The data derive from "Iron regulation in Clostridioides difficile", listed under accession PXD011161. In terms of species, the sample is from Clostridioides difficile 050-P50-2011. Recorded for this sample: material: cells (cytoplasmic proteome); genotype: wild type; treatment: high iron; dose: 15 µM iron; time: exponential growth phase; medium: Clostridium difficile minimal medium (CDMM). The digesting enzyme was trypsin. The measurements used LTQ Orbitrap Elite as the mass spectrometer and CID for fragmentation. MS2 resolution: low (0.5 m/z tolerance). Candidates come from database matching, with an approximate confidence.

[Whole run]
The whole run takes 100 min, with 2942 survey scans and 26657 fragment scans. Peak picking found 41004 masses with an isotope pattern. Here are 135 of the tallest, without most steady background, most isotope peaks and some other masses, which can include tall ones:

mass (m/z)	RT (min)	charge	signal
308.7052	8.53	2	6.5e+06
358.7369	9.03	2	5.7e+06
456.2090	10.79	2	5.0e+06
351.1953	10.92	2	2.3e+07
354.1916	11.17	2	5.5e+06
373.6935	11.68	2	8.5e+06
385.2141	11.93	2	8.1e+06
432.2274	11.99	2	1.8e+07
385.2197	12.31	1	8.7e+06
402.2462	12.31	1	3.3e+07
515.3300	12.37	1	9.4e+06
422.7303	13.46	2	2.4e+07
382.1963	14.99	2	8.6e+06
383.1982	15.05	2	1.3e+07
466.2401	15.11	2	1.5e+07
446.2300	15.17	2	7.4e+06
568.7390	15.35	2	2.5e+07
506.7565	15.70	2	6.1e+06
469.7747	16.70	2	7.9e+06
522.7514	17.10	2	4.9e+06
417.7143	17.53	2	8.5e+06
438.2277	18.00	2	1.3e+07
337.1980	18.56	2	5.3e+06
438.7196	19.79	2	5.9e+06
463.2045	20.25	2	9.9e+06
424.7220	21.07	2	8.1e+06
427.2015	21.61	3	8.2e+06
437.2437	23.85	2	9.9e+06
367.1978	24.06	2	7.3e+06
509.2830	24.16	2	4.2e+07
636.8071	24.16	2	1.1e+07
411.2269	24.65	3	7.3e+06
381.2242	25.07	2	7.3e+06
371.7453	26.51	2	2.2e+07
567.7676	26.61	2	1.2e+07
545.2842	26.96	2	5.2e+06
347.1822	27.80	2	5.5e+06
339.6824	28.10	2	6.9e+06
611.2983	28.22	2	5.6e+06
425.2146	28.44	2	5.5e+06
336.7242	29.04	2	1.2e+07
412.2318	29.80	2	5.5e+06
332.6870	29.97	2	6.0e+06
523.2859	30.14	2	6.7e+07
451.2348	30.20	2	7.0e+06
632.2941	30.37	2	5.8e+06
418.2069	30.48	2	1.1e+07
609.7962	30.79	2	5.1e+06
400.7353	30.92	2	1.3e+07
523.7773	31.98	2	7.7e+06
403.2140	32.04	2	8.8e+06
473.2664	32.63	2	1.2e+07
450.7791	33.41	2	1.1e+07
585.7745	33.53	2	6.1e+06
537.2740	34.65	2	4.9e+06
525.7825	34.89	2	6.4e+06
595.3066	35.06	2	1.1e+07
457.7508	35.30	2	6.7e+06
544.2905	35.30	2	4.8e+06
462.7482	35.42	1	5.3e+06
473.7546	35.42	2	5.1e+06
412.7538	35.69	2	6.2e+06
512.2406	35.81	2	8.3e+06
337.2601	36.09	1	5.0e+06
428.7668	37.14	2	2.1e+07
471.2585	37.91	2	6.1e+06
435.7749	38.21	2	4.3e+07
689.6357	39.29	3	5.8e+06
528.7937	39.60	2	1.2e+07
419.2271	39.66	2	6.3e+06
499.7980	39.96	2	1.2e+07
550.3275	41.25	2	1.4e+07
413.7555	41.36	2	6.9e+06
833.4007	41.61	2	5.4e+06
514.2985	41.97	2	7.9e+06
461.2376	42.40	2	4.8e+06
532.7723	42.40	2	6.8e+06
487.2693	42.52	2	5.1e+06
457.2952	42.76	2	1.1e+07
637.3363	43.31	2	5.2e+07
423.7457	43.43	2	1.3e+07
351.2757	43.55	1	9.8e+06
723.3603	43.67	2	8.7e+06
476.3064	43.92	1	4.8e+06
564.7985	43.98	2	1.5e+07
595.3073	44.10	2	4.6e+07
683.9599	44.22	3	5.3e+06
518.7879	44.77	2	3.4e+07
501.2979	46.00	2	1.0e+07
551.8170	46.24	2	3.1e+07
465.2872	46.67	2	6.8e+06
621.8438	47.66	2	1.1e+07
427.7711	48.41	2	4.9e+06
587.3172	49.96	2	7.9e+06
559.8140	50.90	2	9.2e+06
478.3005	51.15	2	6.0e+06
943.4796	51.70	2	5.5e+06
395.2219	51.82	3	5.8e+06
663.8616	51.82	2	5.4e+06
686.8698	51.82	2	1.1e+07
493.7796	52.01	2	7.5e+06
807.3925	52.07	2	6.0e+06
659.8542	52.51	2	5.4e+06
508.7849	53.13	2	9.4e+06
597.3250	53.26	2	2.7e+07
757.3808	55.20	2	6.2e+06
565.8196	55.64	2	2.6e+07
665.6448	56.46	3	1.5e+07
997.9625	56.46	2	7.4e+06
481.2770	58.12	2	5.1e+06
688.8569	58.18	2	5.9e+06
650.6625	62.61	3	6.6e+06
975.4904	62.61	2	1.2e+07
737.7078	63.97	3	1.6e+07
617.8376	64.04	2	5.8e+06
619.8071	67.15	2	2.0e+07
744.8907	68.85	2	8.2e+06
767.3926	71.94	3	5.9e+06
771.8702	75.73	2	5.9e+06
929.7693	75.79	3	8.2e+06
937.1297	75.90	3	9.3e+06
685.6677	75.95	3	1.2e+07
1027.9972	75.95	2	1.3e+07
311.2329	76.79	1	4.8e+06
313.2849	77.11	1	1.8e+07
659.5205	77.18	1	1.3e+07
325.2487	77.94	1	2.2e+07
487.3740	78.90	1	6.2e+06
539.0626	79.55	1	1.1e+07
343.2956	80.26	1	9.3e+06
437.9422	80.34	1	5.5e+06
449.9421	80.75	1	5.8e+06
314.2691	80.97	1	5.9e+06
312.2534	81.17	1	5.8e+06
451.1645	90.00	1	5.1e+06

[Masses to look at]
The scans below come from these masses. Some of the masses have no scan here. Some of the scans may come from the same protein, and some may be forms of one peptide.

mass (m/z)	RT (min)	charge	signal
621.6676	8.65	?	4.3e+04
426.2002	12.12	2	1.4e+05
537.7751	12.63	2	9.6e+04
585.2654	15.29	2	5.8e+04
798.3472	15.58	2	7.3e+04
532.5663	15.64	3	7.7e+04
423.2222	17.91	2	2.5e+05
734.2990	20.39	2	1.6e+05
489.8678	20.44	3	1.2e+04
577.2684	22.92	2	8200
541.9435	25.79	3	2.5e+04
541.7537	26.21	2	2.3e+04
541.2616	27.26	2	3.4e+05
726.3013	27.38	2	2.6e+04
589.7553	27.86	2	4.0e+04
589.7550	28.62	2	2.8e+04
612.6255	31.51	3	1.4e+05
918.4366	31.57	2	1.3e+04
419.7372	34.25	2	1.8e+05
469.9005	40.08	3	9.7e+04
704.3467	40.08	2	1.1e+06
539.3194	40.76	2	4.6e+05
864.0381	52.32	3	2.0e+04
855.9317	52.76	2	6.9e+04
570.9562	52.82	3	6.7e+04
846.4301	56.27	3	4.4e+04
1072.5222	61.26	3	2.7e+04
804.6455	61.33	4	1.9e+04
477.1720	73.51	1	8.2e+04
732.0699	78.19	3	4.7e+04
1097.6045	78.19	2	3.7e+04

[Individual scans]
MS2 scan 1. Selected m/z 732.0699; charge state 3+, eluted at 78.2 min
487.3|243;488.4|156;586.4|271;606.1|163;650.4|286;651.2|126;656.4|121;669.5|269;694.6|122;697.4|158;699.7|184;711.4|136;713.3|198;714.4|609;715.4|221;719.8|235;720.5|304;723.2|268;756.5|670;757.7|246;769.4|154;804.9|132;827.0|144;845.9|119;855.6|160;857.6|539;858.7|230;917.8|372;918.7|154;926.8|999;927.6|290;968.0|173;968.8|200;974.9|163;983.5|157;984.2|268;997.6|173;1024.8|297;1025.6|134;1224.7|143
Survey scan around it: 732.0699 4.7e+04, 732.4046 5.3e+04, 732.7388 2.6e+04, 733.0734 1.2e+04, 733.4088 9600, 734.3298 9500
Likeliest peptide: DLNPDDVDILNLTGLVNLLK (confident)
Source protein: Tetratricopeptide repeat protein (KRQ00_001485, A0A9P3YNG9)
Peak labels: 487.3 (y4), 586.4 (y5), 756.5 (y7), 857.6 (y8), 926.8 (y17²⁺), 983.5 (y18²⁺), 769.4 (b7), 997.6 (b9), 1224.7 (b11), 669.5 (b12²⁺), 719.8 (b13²⁺), 804.9 (b15²⁺), 968.0 (b18²⁺), 1024.8 (b19²⁺), 917.8 (y17-H2O²⁺), 757.7 (y7 13C), 858.7 (y8 13C)

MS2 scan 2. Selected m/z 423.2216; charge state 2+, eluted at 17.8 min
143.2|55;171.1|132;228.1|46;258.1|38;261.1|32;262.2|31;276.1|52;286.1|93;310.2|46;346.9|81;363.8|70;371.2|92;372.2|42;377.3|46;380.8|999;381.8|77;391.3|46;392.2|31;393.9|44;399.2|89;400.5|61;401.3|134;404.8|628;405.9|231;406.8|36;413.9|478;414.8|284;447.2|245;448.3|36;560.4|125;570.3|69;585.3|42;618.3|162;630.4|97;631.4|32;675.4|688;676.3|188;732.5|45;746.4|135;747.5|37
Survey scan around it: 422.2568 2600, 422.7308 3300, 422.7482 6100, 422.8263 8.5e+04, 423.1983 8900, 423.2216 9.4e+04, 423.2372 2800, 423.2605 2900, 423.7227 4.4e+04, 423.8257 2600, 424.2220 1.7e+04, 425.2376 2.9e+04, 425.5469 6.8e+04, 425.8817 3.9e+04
Likeliest peptide: VADIGENK (fairly confident)
Source protein: Tetratricopeptide repeat protein (KRQ00_001485, A0A9P3YNG9)
Peak labels: 261.1 (y2), 447.2 (y4), 560.4 (y5), 675.4 (y6), 746.4 (y7), 171.1 (b2), 286.1 (b3), 399.2 (b4), 585.3 (b6), 143.2 (a2), 258.1 (a3), 371.2 (a4), 413.9 (p-H2O²⁺), 448.3 (y4 13C), 676.3 (y6 13C), 747.5 (y7 13C)

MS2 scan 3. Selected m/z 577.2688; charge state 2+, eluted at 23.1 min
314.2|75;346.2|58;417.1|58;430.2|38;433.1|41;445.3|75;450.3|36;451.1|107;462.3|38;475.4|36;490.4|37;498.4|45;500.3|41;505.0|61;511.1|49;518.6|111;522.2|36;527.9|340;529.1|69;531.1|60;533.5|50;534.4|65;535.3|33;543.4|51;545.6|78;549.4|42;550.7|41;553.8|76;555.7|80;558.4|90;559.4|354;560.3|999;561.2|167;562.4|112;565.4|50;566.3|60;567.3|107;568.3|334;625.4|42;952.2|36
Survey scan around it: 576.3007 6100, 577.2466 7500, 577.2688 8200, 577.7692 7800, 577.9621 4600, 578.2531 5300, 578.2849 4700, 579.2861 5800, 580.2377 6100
Likeliest peptide: VPNSMYNNSK (fairly confident)
Source protein: Tetratricopeptide repeat protein (KRQ00_001485, A0A9P3YNG9)
Peak labels: 462.3 (y4), 625.4 (y5), 527.9 (y9²⁺), 518.6 (y9-H2O²⁺), 511.1 (b5-H2O), 568.3 (p-H2O²⁺)

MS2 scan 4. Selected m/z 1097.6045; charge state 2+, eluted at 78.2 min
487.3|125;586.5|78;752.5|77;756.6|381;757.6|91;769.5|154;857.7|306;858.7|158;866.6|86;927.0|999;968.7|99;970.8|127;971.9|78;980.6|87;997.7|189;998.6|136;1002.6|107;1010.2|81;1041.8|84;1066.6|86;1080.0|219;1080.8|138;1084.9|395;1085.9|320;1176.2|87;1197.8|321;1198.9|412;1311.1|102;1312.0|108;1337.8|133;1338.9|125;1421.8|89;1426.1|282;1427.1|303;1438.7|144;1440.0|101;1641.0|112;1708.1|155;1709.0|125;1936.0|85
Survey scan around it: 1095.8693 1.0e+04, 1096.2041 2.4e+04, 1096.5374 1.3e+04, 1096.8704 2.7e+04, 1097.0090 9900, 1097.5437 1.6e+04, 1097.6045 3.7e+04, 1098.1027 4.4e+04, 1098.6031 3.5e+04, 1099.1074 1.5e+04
Same neutral mass as scan 1, in a different charge state and at about the same time. Recurring here: that scan's b7, b9, y4, y5, y7 and y8.
Likeliest peptide: DLNPDDVDILNLTGLVNLLK (fairly confident)
Source protein: Tetratricopeptide repeat protein (KRQ00_001485, A0A9P3YNG9)
Peak labels: 487.3 (y4), 586.5 (y5), 756.6 (y7), 857.7 (y8), 970.8 (y9), 1084.9 (y10), 1197.8 (y11), 1311.1 (y12), 1426.1 (y13), 769.5 (b7), 997.7 (b9), 1337.8 (b12), 1438.7 (b13), 1708.1 (b16), 752.5 (b7-NH3), 866.6 (b8-H2O), 980.6 (b9-NH3), 1421.8 (b13-NH3), 757.6 (y7 13C), 858.7 (y8 13C), 971.9 (y9 13C), 998.6 (b9 13C), 1085.9 (y10 13C), 1338.9 (b12 13C), 1427.1 (y13 13C), 1709.0 (b16 13C)

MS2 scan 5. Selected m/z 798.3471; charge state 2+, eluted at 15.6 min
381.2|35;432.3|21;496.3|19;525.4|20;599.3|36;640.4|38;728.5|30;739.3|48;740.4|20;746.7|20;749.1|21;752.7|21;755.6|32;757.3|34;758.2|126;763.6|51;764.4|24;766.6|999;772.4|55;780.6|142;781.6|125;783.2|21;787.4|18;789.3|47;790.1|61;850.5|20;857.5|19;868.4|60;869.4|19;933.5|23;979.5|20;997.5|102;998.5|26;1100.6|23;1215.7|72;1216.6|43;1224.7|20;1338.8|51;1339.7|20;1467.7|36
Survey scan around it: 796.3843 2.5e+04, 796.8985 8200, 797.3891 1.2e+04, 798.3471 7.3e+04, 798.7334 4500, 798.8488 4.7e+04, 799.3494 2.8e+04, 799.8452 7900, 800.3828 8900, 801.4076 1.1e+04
Likeliest peptide: KENNIEENEDM[Oxidation]SK (confident)
Source protein: Tetratricopeptide repeat protein (KRQ00_001485, A0A9P3YNG9)
Peak labels: 381.2 (y3), 496.3 (y4), 739.3 (y6), 868.4 (y7), 997.5 (y8), 1338.8 (y11), 1467.7 (y12), 599.3 (b5), 728.5 (b6), 857.5 (b7), 1100.6 (b9), 1215.7 (b10), 850.5 (y7-H2O), 979.5 (y8-H2O), 740.4 (y6 13C), 869.4 (y7 13C), 998.5 (y8 13C), 1216.6 (b10 13C), 1339.7 (y11 13C)

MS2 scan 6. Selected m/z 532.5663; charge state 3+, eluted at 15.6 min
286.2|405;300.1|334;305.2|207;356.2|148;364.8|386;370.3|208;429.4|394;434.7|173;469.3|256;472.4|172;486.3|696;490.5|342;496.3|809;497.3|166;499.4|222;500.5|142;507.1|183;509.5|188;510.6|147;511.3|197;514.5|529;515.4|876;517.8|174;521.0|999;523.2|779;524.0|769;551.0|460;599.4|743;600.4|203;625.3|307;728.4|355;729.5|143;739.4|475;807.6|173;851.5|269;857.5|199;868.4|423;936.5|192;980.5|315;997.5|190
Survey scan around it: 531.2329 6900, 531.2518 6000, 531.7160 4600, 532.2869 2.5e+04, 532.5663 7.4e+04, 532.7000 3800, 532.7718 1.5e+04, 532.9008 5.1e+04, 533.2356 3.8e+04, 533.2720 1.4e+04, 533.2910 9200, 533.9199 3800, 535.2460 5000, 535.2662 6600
The same neutral mass as scan 5, in a different charge state and at about the same time. Shared peaks include that scan's b5, b6, b7, y4, y6, y7 and y8.
Likeliest peptide: KENNIEENEDM[Oxidation]SK (confident)
Source protein: Tetratricopeptide repeat protein (KRQ00_001485, A0A9P3YNG9)
Peak labels: 496.3 (y4), 625.3 (y5), 739.4 (y6), 370.3 (y6²⁺), 868.4 (y7), 434.7 (y7²⁺), 997.5 (y8), 499.4 (y8²⁺), 599.4 (b5), 300.1 (b5²⁺), 728.4 (b6), 364.8 (b6²⁺), 857.5 (b7), 429.4 (b7²⁺), 551.0 (b9²⁺), 469.3 (b4-NH3), 486.3 (b4 or b8²⁺), 497.3 (y4 13C), 600.4 (b5 13C), 729.5 (b6 13C)

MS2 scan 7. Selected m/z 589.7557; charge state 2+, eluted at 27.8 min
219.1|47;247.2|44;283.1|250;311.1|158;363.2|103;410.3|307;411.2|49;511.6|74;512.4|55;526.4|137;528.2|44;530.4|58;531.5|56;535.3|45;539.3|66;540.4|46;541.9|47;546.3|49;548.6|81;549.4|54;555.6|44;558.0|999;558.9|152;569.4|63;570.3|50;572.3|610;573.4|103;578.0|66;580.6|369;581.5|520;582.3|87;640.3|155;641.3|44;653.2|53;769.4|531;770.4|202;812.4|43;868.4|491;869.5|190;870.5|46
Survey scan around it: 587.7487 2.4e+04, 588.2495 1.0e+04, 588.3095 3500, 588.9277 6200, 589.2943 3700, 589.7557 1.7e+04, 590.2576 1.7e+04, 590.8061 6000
Likeliest peptide: M[Oxidation]YVENYSEK (confident)
Source protein: Tetratricopeptide repeat protein (KRQ00_001485, A0A9P3YNG9)
Peak labels: 363.2 (y3), 526.4 (y4), 640.3 (y5), 769.4 (y6), 868.4 (y7), 311.1 (b2), 410.3 (b3), 539.3 (b4), 653.2 (b5), 283.1 (a2), 580.6 (p-H2O²⁺), 411.2 (b3 13C), 641.3 (y5 13C), 770.4 (y6 13C), 869.5 (y7 13C)

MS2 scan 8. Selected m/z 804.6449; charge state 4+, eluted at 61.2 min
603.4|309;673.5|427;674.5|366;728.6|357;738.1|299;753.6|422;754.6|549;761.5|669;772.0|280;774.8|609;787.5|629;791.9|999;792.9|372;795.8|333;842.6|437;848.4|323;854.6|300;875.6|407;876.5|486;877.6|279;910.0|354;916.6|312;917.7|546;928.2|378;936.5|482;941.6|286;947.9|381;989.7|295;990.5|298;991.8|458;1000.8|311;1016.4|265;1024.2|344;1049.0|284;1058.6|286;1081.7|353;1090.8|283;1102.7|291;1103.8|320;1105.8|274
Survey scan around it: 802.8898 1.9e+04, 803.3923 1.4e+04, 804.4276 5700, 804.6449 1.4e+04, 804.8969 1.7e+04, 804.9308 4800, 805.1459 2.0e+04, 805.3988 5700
Likeliest peptide: IIDKENYLLNQENNTLDM[Oxidation]YNSANIQTK (fairly confident)
Source protein: Tetratricopeptide repeat protein (KRQ00_001485, A0A9P3YNG9)
Peak labels: 603.4 (y5), 761.5 (y7), 875.6 (y8), 936.5 (y16²⁺), 1000.8 (y17²⁺), 876.5 (b7), 989.7 (b8), 1102.7 (b9), 1016.4 (b17²⁺), 877.6 (b7 13C)

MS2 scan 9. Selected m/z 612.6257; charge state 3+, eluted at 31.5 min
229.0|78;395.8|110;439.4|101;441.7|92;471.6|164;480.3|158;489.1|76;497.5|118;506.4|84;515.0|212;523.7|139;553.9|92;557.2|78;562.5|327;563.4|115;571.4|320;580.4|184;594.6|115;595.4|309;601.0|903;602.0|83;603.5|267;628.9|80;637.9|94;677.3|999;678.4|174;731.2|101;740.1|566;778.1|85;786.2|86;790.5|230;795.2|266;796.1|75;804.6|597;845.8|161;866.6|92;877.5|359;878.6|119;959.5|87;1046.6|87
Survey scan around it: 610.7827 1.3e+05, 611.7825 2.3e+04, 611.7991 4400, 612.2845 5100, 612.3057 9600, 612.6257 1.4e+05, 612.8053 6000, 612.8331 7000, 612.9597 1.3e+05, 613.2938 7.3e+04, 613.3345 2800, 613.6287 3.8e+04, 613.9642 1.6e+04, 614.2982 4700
Likeliest peptide: NNETKNEESIDSNLTK (confident)
Source protein: Tetratricopeptide repeat protein (KRQ00_001485, A0A9P3YNG9)
Peak labels: 562.5 (y5), 677.3 (y6), 790.5 (y7), 395.8 (y7²⁺), 877.5 (y8), 439.4 (y8²⁺), 740.1 (y13²⁺), 804.6 (y14²⁺), 229.0 (b2), 959.5 (b8), 480.3 (b8²⁺), 1046.6 (b9), 523.7 (b9²⁺), 580.4 (b10²⁺), 637.9 (b11²⁺), 795.2 (b14²⁺), 845.8 (b15²⁺), 515.0 (b9-H2O²⁺), 571.4 (b10-H2O²⁺), 628.9 (b11-H2O²⁺), 563.4 (y5 13C), 678.4 (y6 13C), 878.6 (y8 13C)

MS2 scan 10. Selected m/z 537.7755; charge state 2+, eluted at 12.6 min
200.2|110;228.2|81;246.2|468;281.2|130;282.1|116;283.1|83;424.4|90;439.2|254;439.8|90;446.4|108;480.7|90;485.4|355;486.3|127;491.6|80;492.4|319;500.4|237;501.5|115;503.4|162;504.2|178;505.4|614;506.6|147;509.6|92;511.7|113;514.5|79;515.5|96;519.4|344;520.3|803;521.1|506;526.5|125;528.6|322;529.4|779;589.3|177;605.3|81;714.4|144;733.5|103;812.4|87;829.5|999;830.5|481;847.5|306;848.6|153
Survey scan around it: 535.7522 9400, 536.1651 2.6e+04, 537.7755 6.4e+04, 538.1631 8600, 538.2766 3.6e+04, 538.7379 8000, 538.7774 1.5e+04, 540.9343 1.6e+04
Likeliest peptide: NINKEDDVK (confident)
Source protein: Tetratricopeptide repeat protein (KRQ00_001485, A0A9P3YNG9)
Peak labels: 246.2 (y2), 605.3 (y5), 733.5 (y6), 847.5 (y7), 424.4 (y7²⁺), 228.2 (b2), 714.4 (b6), 829.5 (b7), 812.4 (b7-NH3), 200.2 (a2), 528.6 (p-H2O²⁺), 830.5 (b7 13C), 848.6 (y7 13C)

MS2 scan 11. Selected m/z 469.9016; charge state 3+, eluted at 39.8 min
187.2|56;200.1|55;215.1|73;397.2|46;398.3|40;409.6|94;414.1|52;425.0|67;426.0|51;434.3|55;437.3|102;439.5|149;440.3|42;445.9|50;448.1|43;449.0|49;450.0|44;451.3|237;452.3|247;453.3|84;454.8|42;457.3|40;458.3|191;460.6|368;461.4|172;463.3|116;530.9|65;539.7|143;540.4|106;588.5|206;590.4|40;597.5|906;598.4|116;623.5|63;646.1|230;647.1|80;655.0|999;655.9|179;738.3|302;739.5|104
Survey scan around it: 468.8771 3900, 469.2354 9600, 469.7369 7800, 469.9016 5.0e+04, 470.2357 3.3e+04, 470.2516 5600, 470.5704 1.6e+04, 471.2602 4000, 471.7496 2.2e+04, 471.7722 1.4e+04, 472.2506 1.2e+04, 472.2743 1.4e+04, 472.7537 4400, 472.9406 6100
Likeliest peptide: VDDYKNEFLHK (confident)
Source protein: Tetratricopeptide repeat protein (KRQ00_001485, A0A9P3YNG9)
Peak labels: 397.2 (y3), 458.3 (y7²⁺), 539.7 (y8²⁺), 597.5 (y9²⁺), 655.0 (y10²⁺), 215.1 (b2), 187.2 (a2)

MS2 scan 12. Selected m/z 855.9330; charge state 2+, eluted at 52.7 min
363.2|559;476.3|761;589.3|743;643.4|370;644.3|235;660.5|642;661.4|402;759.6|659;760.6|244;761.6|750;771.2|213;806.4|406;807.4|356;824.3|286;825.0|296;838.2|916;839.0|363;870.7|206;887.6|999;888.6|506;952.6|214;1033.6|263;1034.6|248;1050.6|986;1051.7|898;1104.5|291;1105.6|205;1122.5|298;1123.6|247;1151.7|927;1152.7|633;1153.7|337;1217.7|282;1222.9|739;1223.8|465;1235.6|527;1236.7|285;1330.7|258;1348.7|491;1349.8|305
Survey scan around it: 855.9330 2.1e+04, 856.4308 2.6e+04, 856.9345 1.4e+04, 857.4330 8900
Likeliest peptide: GNTSEATYQVAILSEK (confident)
Source protein: Tetratricopeptide repeat protein (KRQ00_001485, A0A9P3YNG9)
Peak labels: 363.2 (y3), 476.3 (y4), 589.3 (y5), 660.5 (y6), 759.6 (y7), 887.6 (y8), 1050.6 (y9), 1151.7 (y10), 1222.9 (y11), 824.3 (b8), 952.6 (b9), 1122.5 (b11), 1235.6 (b12), 1348.7 (b13), 643.4 (b7-H2O), 806.4 (b8-H2O), 1104.5 (b11-H2O), 1217.7 (b12-H2O), 1330.7 (b13-H2O), 1033.6 (b10-H2O or y9-NH3), 760.6 (y7 13C), 888.6 (y8 13C), 1105.6 (b11-H2O 13C), 1123.6 (b11 13C), 1152.7 (y10 13C), 1223.8 (y11 13C), 1236.7 (b12 13C), 1349.8 (b13 13C)

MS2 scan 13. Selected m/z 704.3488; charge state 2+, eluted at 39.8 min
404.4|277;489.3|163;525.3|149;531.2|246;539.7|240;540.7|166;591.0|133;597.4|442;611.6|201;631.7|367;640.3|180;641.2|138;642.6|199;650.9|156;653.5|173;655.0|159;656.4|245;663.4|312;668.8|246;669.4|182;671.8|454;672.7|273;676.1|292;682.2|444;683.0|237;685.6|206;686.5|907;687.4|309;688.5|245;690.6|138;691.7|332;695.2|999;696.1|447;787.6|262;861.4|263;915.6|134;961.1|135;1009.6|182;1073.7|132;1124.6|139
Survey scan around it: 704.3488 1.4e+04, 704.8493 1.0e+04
Same neutral mass as scan 11, at another charge and at about the same time. The peaks in common include scan 11's y8²⁺, y9²⁺ and y10²⁺.
Likeliest peptide: VDDYKNEFLHK (confident)
Source protein: Tetratricopeptide repeat protein (KRQ00_001485, A0A9P3YNG9)
Peak labels: 787.6 (y6), 915.6 (y7), 539.7 (y8²⁺), 597.4 (y9²⁺), 655.0 (y10²⁺), 1124.6 (b9), 656.4 (y5-NH3), 695.2 (p-H2O²⁺)

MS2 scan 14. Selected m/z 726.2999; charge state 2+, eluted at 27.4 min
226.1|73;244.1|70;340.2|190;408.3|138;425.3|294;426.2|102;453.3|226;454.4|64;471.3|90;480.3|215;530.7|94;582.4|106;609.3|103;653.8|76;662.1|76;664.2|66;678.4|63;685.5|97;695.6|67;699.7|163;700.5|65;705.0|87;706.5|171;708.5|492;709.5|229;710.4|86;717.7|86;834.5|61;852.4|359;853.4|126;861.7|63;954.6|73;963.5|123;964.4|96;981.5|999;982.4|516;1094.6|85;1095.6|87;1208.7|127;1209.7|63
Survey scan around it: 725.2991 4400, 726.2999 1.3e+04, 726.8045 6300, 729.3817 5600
Likeliest peptide: ENNIEENEDMSK (confident)
Source protein: Tetratricopeptide repeat protein (KRQ00_001485, A0A9P3YNG9)
Peak labels: 480.3 (y4), 609.3 (y5), 852.4 (y7), 981.5 (y8), 1094.6 (y9), 1208.7 (y10), 662.1 (y11²⁺), 244.1 (b2), 471.3 (b4), 834.5 (y7-H2O), 963.5 (y8-H2O), 226.1 (b2-H2O), 340.2 (b3-H2O), 453.3 (b4-H2O), 582.4 (b5-H2O), 954.6 (b8-H2O), 717.7 (p-H2O²⁺), 454.4 (b4-H2O 13C), 853.4 (y7 13C), 982.4 (y8 13C), 1209.7 (y10 13C)

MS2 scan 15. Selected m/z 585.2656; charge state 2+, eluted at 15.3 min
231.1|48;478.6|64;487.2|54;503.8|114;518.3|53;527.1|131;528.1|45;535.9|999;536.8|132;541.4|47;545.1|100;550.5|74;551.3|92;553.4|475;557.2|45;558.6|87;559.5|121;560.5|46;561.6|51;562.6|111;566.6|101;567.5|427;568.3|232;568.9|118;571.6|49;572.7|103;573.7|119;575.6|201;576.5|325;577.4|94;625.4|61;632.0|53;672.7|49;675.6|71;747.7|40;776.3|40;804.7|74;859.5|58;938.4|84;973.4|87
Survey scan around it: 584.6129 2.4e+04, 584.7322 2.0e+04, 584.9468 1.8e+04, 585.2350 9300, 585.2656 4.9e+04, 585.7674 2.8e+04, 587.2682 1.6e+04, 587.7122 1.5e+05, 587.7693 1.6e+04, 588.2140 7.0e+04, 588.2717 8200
Likeliest peptide: VPNSM[Oxidation]YNNSK (fairly confident)
Source protein: Tetratricopeptide repeat protein (KRQ00_001485, A0A9P3YNG9)
Peak labels: 625.4 (y5), 859.5 (y7), 973.4 (y8), 487.2 (y8²⁺), 535.9 (y9²⁺), 545.1 (b5), 527.1 (b5-H2O or y9-H2O²⁺), 576.5 (p-H2O²⁺)

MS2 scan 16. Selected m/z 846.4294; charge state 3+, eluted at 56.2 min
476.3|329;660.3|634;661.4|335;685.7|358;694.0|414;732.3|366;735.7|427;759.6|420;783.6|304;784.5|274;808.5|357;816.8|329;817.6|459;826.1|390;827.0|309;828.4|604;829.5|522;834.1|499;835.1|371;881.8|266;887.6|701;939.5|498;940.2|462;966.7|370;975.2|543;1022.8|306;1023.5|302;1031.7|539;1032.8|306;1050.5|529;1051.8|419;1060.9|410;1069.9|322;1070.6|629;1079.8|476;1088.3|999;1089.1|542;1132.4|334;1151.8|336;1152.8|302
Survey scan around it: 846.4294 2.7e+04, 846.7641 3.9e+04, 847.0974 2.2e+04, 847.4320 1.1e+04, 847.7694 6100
Relative to scan 12, this peptide measures about 826.41 Da heavier. The peaks in common include scan 12's y4, y6, y7, y8, y9 and y10.
Likeliest peptide: VADIGENKGNTSEATYQVAILSEK (fairly confident)
Source protein: Tetratricopeptide repeat protein (KRQ00_001485, A0A9P3YNG9)
Peak labels: 476.3 (y4), 660.3 (y6), 759.6 (y7), 887.6 (y8), 1050.5 (y9), 1151.8 (y10), 1069.9 (y20²⁺), 694.0 (b14²⁺), 826.1 (b16²⁺), 939.5 (b18²⁺), 975.2 (b19²⁺), 1031.7 (b20²⁺), 1088.3 (b21²⁺), 881.8 (b17-NH3²⁺), 661.4 (y6 13C), 1152.8 (y10 13C)

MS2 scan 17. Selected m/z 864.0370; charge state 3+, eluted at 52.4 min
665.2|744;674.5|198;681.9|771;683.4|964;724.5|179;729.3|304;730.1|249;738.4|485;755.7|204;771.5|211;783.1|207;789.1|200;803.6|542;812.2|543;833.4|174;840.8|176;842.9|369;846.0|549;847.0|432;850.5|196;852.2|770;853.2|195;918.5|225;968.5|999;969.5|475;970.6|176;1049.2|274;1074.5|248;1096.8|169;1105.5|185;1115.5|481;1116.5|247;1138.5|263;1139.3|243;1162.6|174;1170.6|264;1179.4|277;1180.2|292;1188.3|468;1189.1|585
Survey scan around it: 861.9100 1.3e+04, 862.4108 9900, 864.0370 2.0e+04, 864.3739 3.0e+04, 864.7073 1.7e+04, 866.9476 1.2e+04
Likeliest peptide: NTVENEDDKDSDLFTEDELM[Oxidation]SK (fairly confident)
Source protein: Tetratricopeptide repeat protein (KRQ00_001485, A0A9P3YNG9)
Peak labels: 738.4 (y6), 968.5 (y8), 1115.5 (y9), 1138.5 (y19²⁺), 1188.3 (y20²⁺), 681.9 (b12²⁺), 812.2 (b14²⁺), 1049.2 (b18²⁺), 1105.5 (b19²⁺), 969.5 (y8 13C), 1116.5 (y9 13C)

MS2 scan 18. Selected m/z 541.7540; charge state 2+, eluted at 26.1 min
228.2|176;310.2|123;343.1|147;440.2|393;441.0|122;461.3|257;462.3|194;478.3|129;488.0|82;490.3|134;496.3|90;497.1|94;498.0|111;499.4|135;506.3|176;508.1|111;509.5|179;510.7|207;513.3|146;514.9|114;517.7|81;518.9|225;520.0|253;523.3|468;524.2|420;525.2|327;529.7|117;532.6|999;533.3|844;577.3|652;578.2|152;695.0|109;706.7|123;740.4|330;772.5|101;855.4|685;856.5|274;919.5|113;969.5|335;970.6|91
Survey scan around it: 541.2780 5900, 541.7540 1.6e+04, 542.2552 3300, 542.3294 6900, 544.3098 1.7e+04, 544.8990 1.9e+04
Likeliest peptide: INDYN[Deamidated]DVTK (confident)
Source protein: Tetratricopeptide repeat protein (KRQ00_001485, A0A9P3YNG9)
Peak labels: 462.3 (y4), 577.3 (y5), 740.4 (y6), 855.4 (y7), 969.5 (y8), 228.2 (b2), 343.1 (b3), 506.3 (b4), 919.5 (b8-NH3), 478.3 (a4), 532.6 (p-H2O²⁺), 578.2 (y5 13C), 856.5 (y7 13C), 970.6 (y8 13C)

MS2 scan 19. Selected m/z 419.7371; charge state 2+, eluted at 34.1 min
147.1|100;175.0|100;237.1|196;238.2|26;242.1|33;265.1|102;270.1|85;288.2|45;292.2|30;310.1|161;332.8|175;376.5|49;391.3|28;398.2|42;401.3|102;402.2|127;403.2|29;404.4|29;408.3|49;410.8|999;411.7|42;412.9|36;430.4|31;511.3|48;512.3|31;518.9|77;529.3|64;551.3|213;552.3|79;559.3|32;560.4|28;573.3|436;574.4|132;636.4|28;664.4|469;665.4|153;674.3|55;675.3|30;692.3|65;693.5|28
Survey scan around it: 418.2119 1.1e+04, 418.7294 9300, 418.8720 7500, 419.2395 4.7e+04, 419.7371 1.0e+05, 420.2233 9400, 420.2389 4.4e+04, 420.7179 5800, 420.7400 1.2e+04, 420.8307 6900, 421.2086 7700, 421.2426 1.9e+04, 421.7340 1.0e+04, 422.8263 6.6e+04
Likeliest peptide: SSIQLYK (leaning)
Source protein: Tetratricopeptide repeat protein (KRQ00_001485, A0A9P3YNG9), if the peptide is right
Peak labels: 310.1 (y2), 551.3 (y4), 664.4 (y5), 332.8 (y5²⁺), 175.0 (b2), 288.2 (b3), 529.3 (b5), 692.3 (b6), 292.2 (y2-H2O), 270.1 (b3-H2O), 398.2 (b4-H2O), 511.3 (b5-H2O), 674.3 (b6-H2O), 147.1 (y1 or a2), 410.8 (p-H2O²⁺), 552.3 (y4 13C), 665.4 (y5 13C), 693.5 (b6 13C)

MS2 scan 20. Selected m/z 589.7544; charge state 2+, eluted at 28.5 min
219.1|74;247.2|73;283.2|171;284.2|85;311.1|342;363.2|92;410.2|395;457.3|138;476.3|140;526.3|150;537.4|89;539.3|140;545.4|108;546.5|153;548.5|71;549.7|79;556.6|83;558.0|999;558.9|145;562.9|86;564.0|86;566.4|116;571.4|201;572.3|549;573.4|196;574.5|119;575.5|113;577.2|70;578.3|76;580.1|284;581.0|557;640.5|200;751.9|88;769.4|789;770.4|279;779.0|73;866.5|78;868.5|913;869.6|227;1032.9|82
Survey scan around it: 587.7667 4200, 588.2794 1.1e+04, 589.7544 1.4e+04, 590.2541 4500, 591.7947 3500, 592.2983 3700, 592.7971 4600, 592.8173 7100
Same precursor as scan 7. Shared peaks include that scan's b2, b3, b4, y3, y4, y5, y6 and y7.
Likeliest peptide: M[Oxidation]YVENYSEK (confident)
Source protein: Tetratricopeptide repeat protein (KRQ00_001485, A0A9P3YNG9)
Peak labels: 363.2 (y3), 526.3 (y4), 640.5 (y5), 769.4 (y6), 868.5 (y7), 311.1 (b2), 410.2 (b3), 539.3 (b4), 283.2 (a2), 581.0 (p-H2O²⁺), 770.4 (y6 13C), 869.6 (y7 13C)

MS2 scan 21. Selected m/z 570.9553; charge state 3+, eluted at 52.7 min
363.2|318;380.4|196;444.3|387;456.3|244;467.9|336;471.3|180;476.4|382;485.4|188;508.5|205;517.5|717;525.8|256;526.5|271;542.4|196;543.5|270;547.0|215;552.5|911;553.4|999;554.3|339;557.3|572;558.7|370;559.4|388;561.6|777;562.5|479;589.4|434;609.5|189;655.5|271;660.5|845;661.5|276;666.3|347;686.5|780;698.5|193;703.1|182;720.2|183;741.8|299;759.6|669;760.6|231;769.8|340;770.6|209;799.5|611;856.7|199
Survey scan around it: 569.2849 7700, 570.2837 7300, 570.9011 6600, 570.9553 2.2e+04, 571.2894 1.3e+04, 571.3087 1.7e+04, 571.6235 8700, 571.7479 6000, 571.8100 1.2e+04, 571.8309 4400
Same neutral mass as scan 12, at another charge and at about the same time. The peaks in common include that scan's y3, y4, y5, y6 and y7.
Likeliest peptide: GNTSEATYQVAILSEK (confident)
Source protein: Tetratricopeptide repeat protein (KRQ00_001485, A0A9P3YNG9)
Peak labels: 363.2 (y3), 476.4 (y4), 589.4 (y5), 660.5 (y6), 759.6 (y7), 380.4 (y7²⁺), 444.3 (y8²⁺), 525.8 (y9²⁺), 720.2 (y13²⁺), 526.5 (b10²⁺), 471.3 (b5-H2O), 542.4 (b6-H2O), 467.9 (b9-H2O²⁺), 609.5 (b12-H2O²⁺), 661.5 (y6 13C), 760.6 (y7 13C)

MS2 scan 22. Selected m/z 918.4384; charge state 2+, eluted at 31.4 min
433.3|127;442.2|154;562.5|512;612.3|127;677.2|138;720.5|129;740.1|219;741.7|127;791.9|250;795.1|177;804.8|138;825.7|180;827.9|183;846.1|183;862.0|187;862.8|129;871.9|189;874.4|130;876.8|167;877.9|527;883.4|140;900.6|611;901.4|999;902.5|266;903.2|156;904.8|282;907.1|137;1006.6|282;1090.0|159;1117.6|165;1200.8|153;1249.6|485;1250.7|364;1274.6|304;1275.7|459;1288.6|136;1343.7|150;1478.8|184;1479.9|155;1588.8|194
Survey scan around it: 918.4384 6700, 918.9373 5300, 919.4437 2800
Same neutral mass as scan 9, in a different charge state and at about the same time. The peaks in common include scan 9's b14²⁺, y5 and y13²⁺.
Likeliest peptide: NNETKNEESIDSNLTK (confident)
Source protein: Tetratricopeptide repeat protein (KRQ00_001485, A0A9P3YNG9)
Peak labels: 562.5 (y5), 1006.6 (y9), 1249.6 (y11), 1478.8 (y13), 740.1 (y13²⁺), 1274.6 (b11), 1588.8 (b14), 795.1 (b14²⁺), 1117.6 (y10-H2O), 442.2 (b4-NH3), 1343.7 (b12-H2O), 1250.7 (y11 13C), 1479.9 (y13 13C)

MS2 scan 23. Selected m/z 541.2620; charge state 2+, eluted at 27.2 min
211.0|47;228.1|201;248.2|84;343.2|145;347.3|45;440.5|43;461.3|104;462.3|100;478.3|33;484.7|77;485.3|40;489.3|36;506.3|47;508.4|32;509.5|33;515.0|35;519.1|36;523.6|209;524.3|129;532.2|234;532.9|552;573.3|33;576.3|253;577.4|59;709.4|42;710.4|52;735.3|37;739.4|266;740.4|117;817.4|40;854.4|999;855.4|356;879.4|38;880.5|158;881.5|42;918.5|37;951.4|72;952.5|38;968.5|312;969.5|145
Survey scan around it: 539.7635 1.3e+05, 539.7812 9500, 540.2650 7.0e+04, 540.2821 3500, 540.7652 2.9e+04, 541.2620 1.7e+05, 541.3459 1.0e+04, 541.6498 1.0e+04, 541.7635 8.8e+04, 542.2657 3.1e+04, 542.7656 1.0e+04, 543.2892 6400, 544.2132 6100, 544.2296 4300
Against scan 18, this peptide measures about 0.98 Da lighter. Recurring here: scan 18's b2, b3, b4 and y4.
Likeliest peptide: INDYNDVTK (confident)
Source protein: Tetratricopeptide repeat protein (KRQ00_001485, A0A9P3YNG9)
Peak labels: 248.2 (y2), 347.3 (y3), 462.3 (y4), 576.3 (y5), 739.4 (y6), 854.4 (y7), 968.5 (y8), 484.7 (y8²⁺), 228.1 (b2), 343.2 (b3), 506.3 (b4), 735.3 (b6), 951.4 (y8-NH3), 211.0 (b2-NH3), 489.3 (b4-NH3), 817.4 (b7-NH3), 918.5 (b8-NH3), 478.3 (a4), 532.2 (p-H2O²⁺), 577.4 (y5 13C), 740.4 (y6 13C), 855.4 (y7 13C), 952.5 (y8-NH3 13C), 969.5 (y8 13C)

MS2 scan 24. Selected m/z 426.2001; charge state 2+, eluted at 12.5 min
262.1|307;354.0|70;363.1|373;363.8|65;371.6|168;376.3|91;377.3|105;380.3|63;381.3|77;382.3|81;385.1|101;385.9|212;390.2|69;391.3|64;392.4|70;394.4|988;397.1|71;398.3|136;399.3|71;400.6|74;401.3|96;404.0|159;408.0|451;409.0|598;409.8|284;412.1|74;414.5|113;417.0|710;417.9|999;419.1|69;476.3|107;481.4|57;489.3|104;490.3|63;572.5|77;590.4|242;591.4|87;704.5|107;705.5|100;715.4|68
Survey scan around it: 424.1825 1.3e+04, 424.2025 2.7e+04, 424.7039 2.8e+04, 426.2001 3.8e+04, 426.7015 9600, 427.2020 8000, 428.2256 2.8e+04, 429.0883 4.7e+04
Likeliest peptide: M[Oxidation]NNLTDK (confident)
Source protein: Tetratricopeptide repeat protein (KRQ00_001485, A0A9P3YNG9)
Peak labels: 476.3 (y4), 704.5 (y6), 376.3 (b3), 489.3 (b4), 262.1 (b2 or y2), 590.4 (y5 or b5), 417.0 (p-H2O²⁺)

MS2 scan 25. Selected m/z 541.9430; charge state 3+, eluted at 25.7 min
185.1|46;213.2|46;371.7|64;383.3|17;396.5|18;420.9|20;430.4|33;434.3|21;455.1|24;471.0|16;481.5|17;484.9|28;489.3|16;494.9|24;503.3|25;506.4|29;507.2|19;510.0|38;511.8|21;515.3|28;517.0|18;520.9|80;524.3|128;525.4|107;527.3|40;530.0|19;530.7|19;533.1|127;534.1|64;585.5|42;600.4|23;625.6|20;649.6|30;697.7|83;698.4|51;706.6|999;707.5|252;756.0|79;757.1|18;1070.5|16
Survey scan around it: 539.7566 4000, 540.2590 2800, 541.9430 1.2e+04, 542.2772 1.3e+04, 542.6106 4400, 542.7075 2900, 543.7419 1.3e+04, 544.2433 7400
Likeliest peptide: LVNKVPNSM[Oxidation]YNNSK (fairly confident)
Source protein: Tetratricopeptide repeat protein (KRQ00_001485, A0A9P3YNG9)
Peak labels: 430.4 (y7²⁺), 1070.5 (y9), 585.5 (y10²⁺), 649.6 (y11²⁺), 706.6 (y12²⁺), 756.0 (y13²⁺), 213.2 (b2), 455.1 (b4), 185.1 (a2), 697.7 (y12-H2O²⁺ or y12-NH3²⁺)

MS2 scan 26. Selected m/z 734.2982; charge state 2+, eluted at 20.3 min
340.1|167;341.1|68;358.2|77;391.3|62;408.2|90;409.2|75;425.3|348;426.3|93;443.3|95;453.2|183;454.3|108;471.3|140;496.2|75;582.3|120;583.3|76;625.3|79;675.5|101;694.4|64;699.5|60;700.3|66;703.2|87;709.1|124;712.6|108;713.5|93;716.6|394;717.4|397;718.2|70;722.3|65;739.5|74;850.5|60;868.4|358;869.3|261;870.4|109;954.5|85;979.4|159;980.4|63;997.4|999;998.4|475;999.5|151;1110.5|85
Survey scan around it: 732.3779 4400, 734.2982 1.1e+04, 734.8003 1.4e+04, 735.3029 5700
Against scan 14, the neutral mass is about 16.00 Da heavier. The peaks in common include that scan's b4. Shifted by that mass: scan 14's y4 to 496.2, y5 to 625.3, y7 to 868.4, y8 to 997.4, y9 to 1110.5.
Likeliest peptide: ENNIEENEDM[Oxidation]SK (confident)
Source protein: Tetratricopeptide repeat protein (KRQ00_001485, A0A9P3YNG9)
Peak labels: 496.2 (y4), 625.3 (y5), 739.5 (y6), 868.4 (y7), 997.4 (y8), 1110.5 (y9), 358.2 (b3), 471.3 (b4), 722.3 (y6-NH3), 850.5 (y7-H2O), 979.4 (y8-H2O), 340.1 (b3-H2O), 453.2 (b4-H2O), 582.3 (b5-H2O), 954.5 (b8-H2O), 443.3 (a4), 998.4 (y8 13C)

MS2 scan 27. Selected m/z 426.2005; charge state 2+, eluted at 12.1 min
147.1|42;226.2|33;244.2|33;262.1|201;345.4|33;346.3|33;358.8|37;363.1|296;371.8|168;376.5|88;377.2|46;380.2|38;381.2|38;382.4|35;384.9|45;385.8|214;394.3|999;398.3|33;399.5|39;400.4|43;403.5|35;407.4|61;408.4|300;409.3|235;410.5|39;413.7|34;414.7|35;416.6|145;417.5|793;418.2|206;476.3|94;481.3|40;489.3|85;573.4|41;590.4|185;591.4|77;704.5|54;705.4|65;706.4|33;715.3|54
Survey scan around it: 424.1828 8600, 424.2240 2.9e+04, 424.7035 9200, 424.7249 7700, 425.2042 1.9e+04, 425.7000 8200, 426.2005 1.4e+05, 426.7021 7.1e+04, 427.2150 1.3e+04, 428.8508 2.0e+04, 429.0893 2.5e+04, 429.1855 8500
Same precursor as scan 24 and at about the same time. The peaks in common include that scan's b3, b4, y4 and y6.
Likeliest peptide: M[Oxidation]NNLTDK (confident)
Source protein: Tetratricopeptide repeat protein (KRQ00_001485, A0A9P3YNG9)
Peak labels: 147.1 (y1), 363.1 (y3), 476.3 (y4), 704.5 (y6), 376.5 (b3), 489.3 (b4), 705.4 (b6), 345.4 (y3-H2O), 346.3 (y3-NH3), 262.1 (b2 or y2), 590.4 (y5 or b5), 417.5 (p-H2O²⁺), 418.2 (p-NH3²⁺), 706.4 (b6 13C)

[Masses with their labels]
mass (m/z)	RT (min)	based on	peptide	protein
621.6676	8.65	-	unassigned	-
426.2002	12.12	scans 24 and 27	M[Oxidation]NNLTDK	Tetratricopeptide repeat protein (A0A9P3YNG9)
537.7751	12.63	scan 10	NINKEDDVK	Tetratricopeptide repeat protein (A0A9P3YNG9)
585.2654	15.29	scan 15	VPNSM[Oxidation]YNNSK	Tetratricopeptide repeat protein (A0A9P3YNG9)
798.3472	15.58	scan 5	KENNIEENEDM[Oxidation]SK	Tetratricopeptide repeat protein (A0A9P3YNG9)
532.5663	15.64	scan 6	KENNIEENEDM[Oxidation]SK	Tetratricopeptide repeat protein (A0A9P3YNG9)
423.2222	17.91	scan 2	VADIGENK	Tetratricopeptide repeat protein (A0A9P3YNG9)
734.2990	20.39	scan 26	ENNIEENEDM[Oxidation]SK	Tetratricopeptide repeat protein (A0A9P3YNG9)
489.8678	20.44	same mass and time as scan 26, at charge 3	ENNIEENEDM[Oxidation]SK	Tetratricopeptide repeat protein (A0A9P3YNG9)
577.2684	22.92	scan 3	VPNSMYNNSK	Tetratricopeptide repeat protein (A0A9P3YNG9)
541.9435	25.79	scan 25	LVNKVPNSM[Oxidation]YNNSK	Tetratricopeptide repeat protein (A0A9P3YNG9)
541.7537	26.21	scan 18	INDYN[Deamidated]DVTK	Tetratricopeptide repeat protein (A0A9P3YNG9)
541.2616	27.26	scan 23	INDYNDVTK	Tetratricopeptide repeat protein (A0A9P3YNG9)
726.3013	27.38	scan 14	ENNIEENEDMSK	Tetratricopeptide repeat protein (A0A9P3YNG9)
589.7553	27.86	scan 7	M[Oxidation]YVENYSEK	Tetratricopeptide repeat protein (A0A9P3YNG9)
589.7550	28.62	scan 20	M[Oxidation]YVENYSEK	Tetratricopeptide repeat protein (A0A9P3YNG9)
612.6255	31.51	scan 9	NNETKNEESIDSNLTK	Tetratricopeptide repeat protein (A0A9P3YNG9)
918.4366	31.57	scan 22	NNETKNEESIDSNLTK	Tetratricopeptide repeat protein (A0A9P3YNG9)
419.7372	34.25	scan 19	SSIQLYK (uncertain)	Tetratricopeptide repeat protein (A0A9P3YNG9), if the peptide is right
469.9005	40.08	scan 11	VDDYKNEFLHK	Tetratricopeptide repeat protein (A0A9P3YNG9)
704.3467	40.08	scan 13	VDDYKNEFLHK	Tetratricopeptide repeat protein (A0A9P3YNG9)
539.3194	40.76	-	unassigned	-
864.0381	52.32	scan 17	NTVENEDDKDSDLFTEDELM[Oxidation]SK	Tetratricopeptide repeat protein (A0A9P3YNG9)
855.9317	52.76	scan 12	GNTSEATYQVAILSEK	Tetratricopeptide repeat protein (A0A9P3YNG9)
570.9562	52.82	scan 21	GNTSEATYQVAILSEK	Tetratricopeptide repeat protein (A0A9P3YNG9)
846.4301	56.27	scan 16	VADIGENKGNTSEATYQVAILSEK	Tetratricopeptide repeat protein (A0A9P3YNG9)
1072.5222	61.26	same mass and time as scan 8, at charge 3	IIDKENYLLNQENNTLDM[Oxidation]YNSANIQTK	Tetratricopeptide repeat protein (A0A9P3YNG9)
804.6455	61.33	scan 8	IIDKENYLLNQENNTLDM[Oxidation]YNSANIQTK	Tetratricopeptide repeat protein (A0A9P3YNG9)
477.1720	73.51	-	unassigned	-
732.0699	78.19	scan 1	DLNPDDVDILNLTGLVNLLK	Tetratricopeptide repeat protein (A0A9P3YNG9)
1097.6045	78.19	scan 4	DLNPDDVDILNLTGLVNLLK	Tetratricopeptide repeat protein (A0A9P3YNG9)

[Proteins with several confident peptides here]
- Scans 1, 2, 3, 4, 5, 6, 7, 8, 9, 10, 11, 12, 13, 14, 15, 16, 17, 18, 20, 21, 22, 23, 24, 25, 26 and 27: 16 peptides of Tetratricopeptide repeat protein (KRQ00_001485, A0A9P3YNG9). These scans cover residues 50-69, 168-194, 199-209, 216-224, 270-276, 280-308, 318-326, 330-351, 371-394, 407-415 and 446-459 of its 467 residues. Scan 19 may belong here too.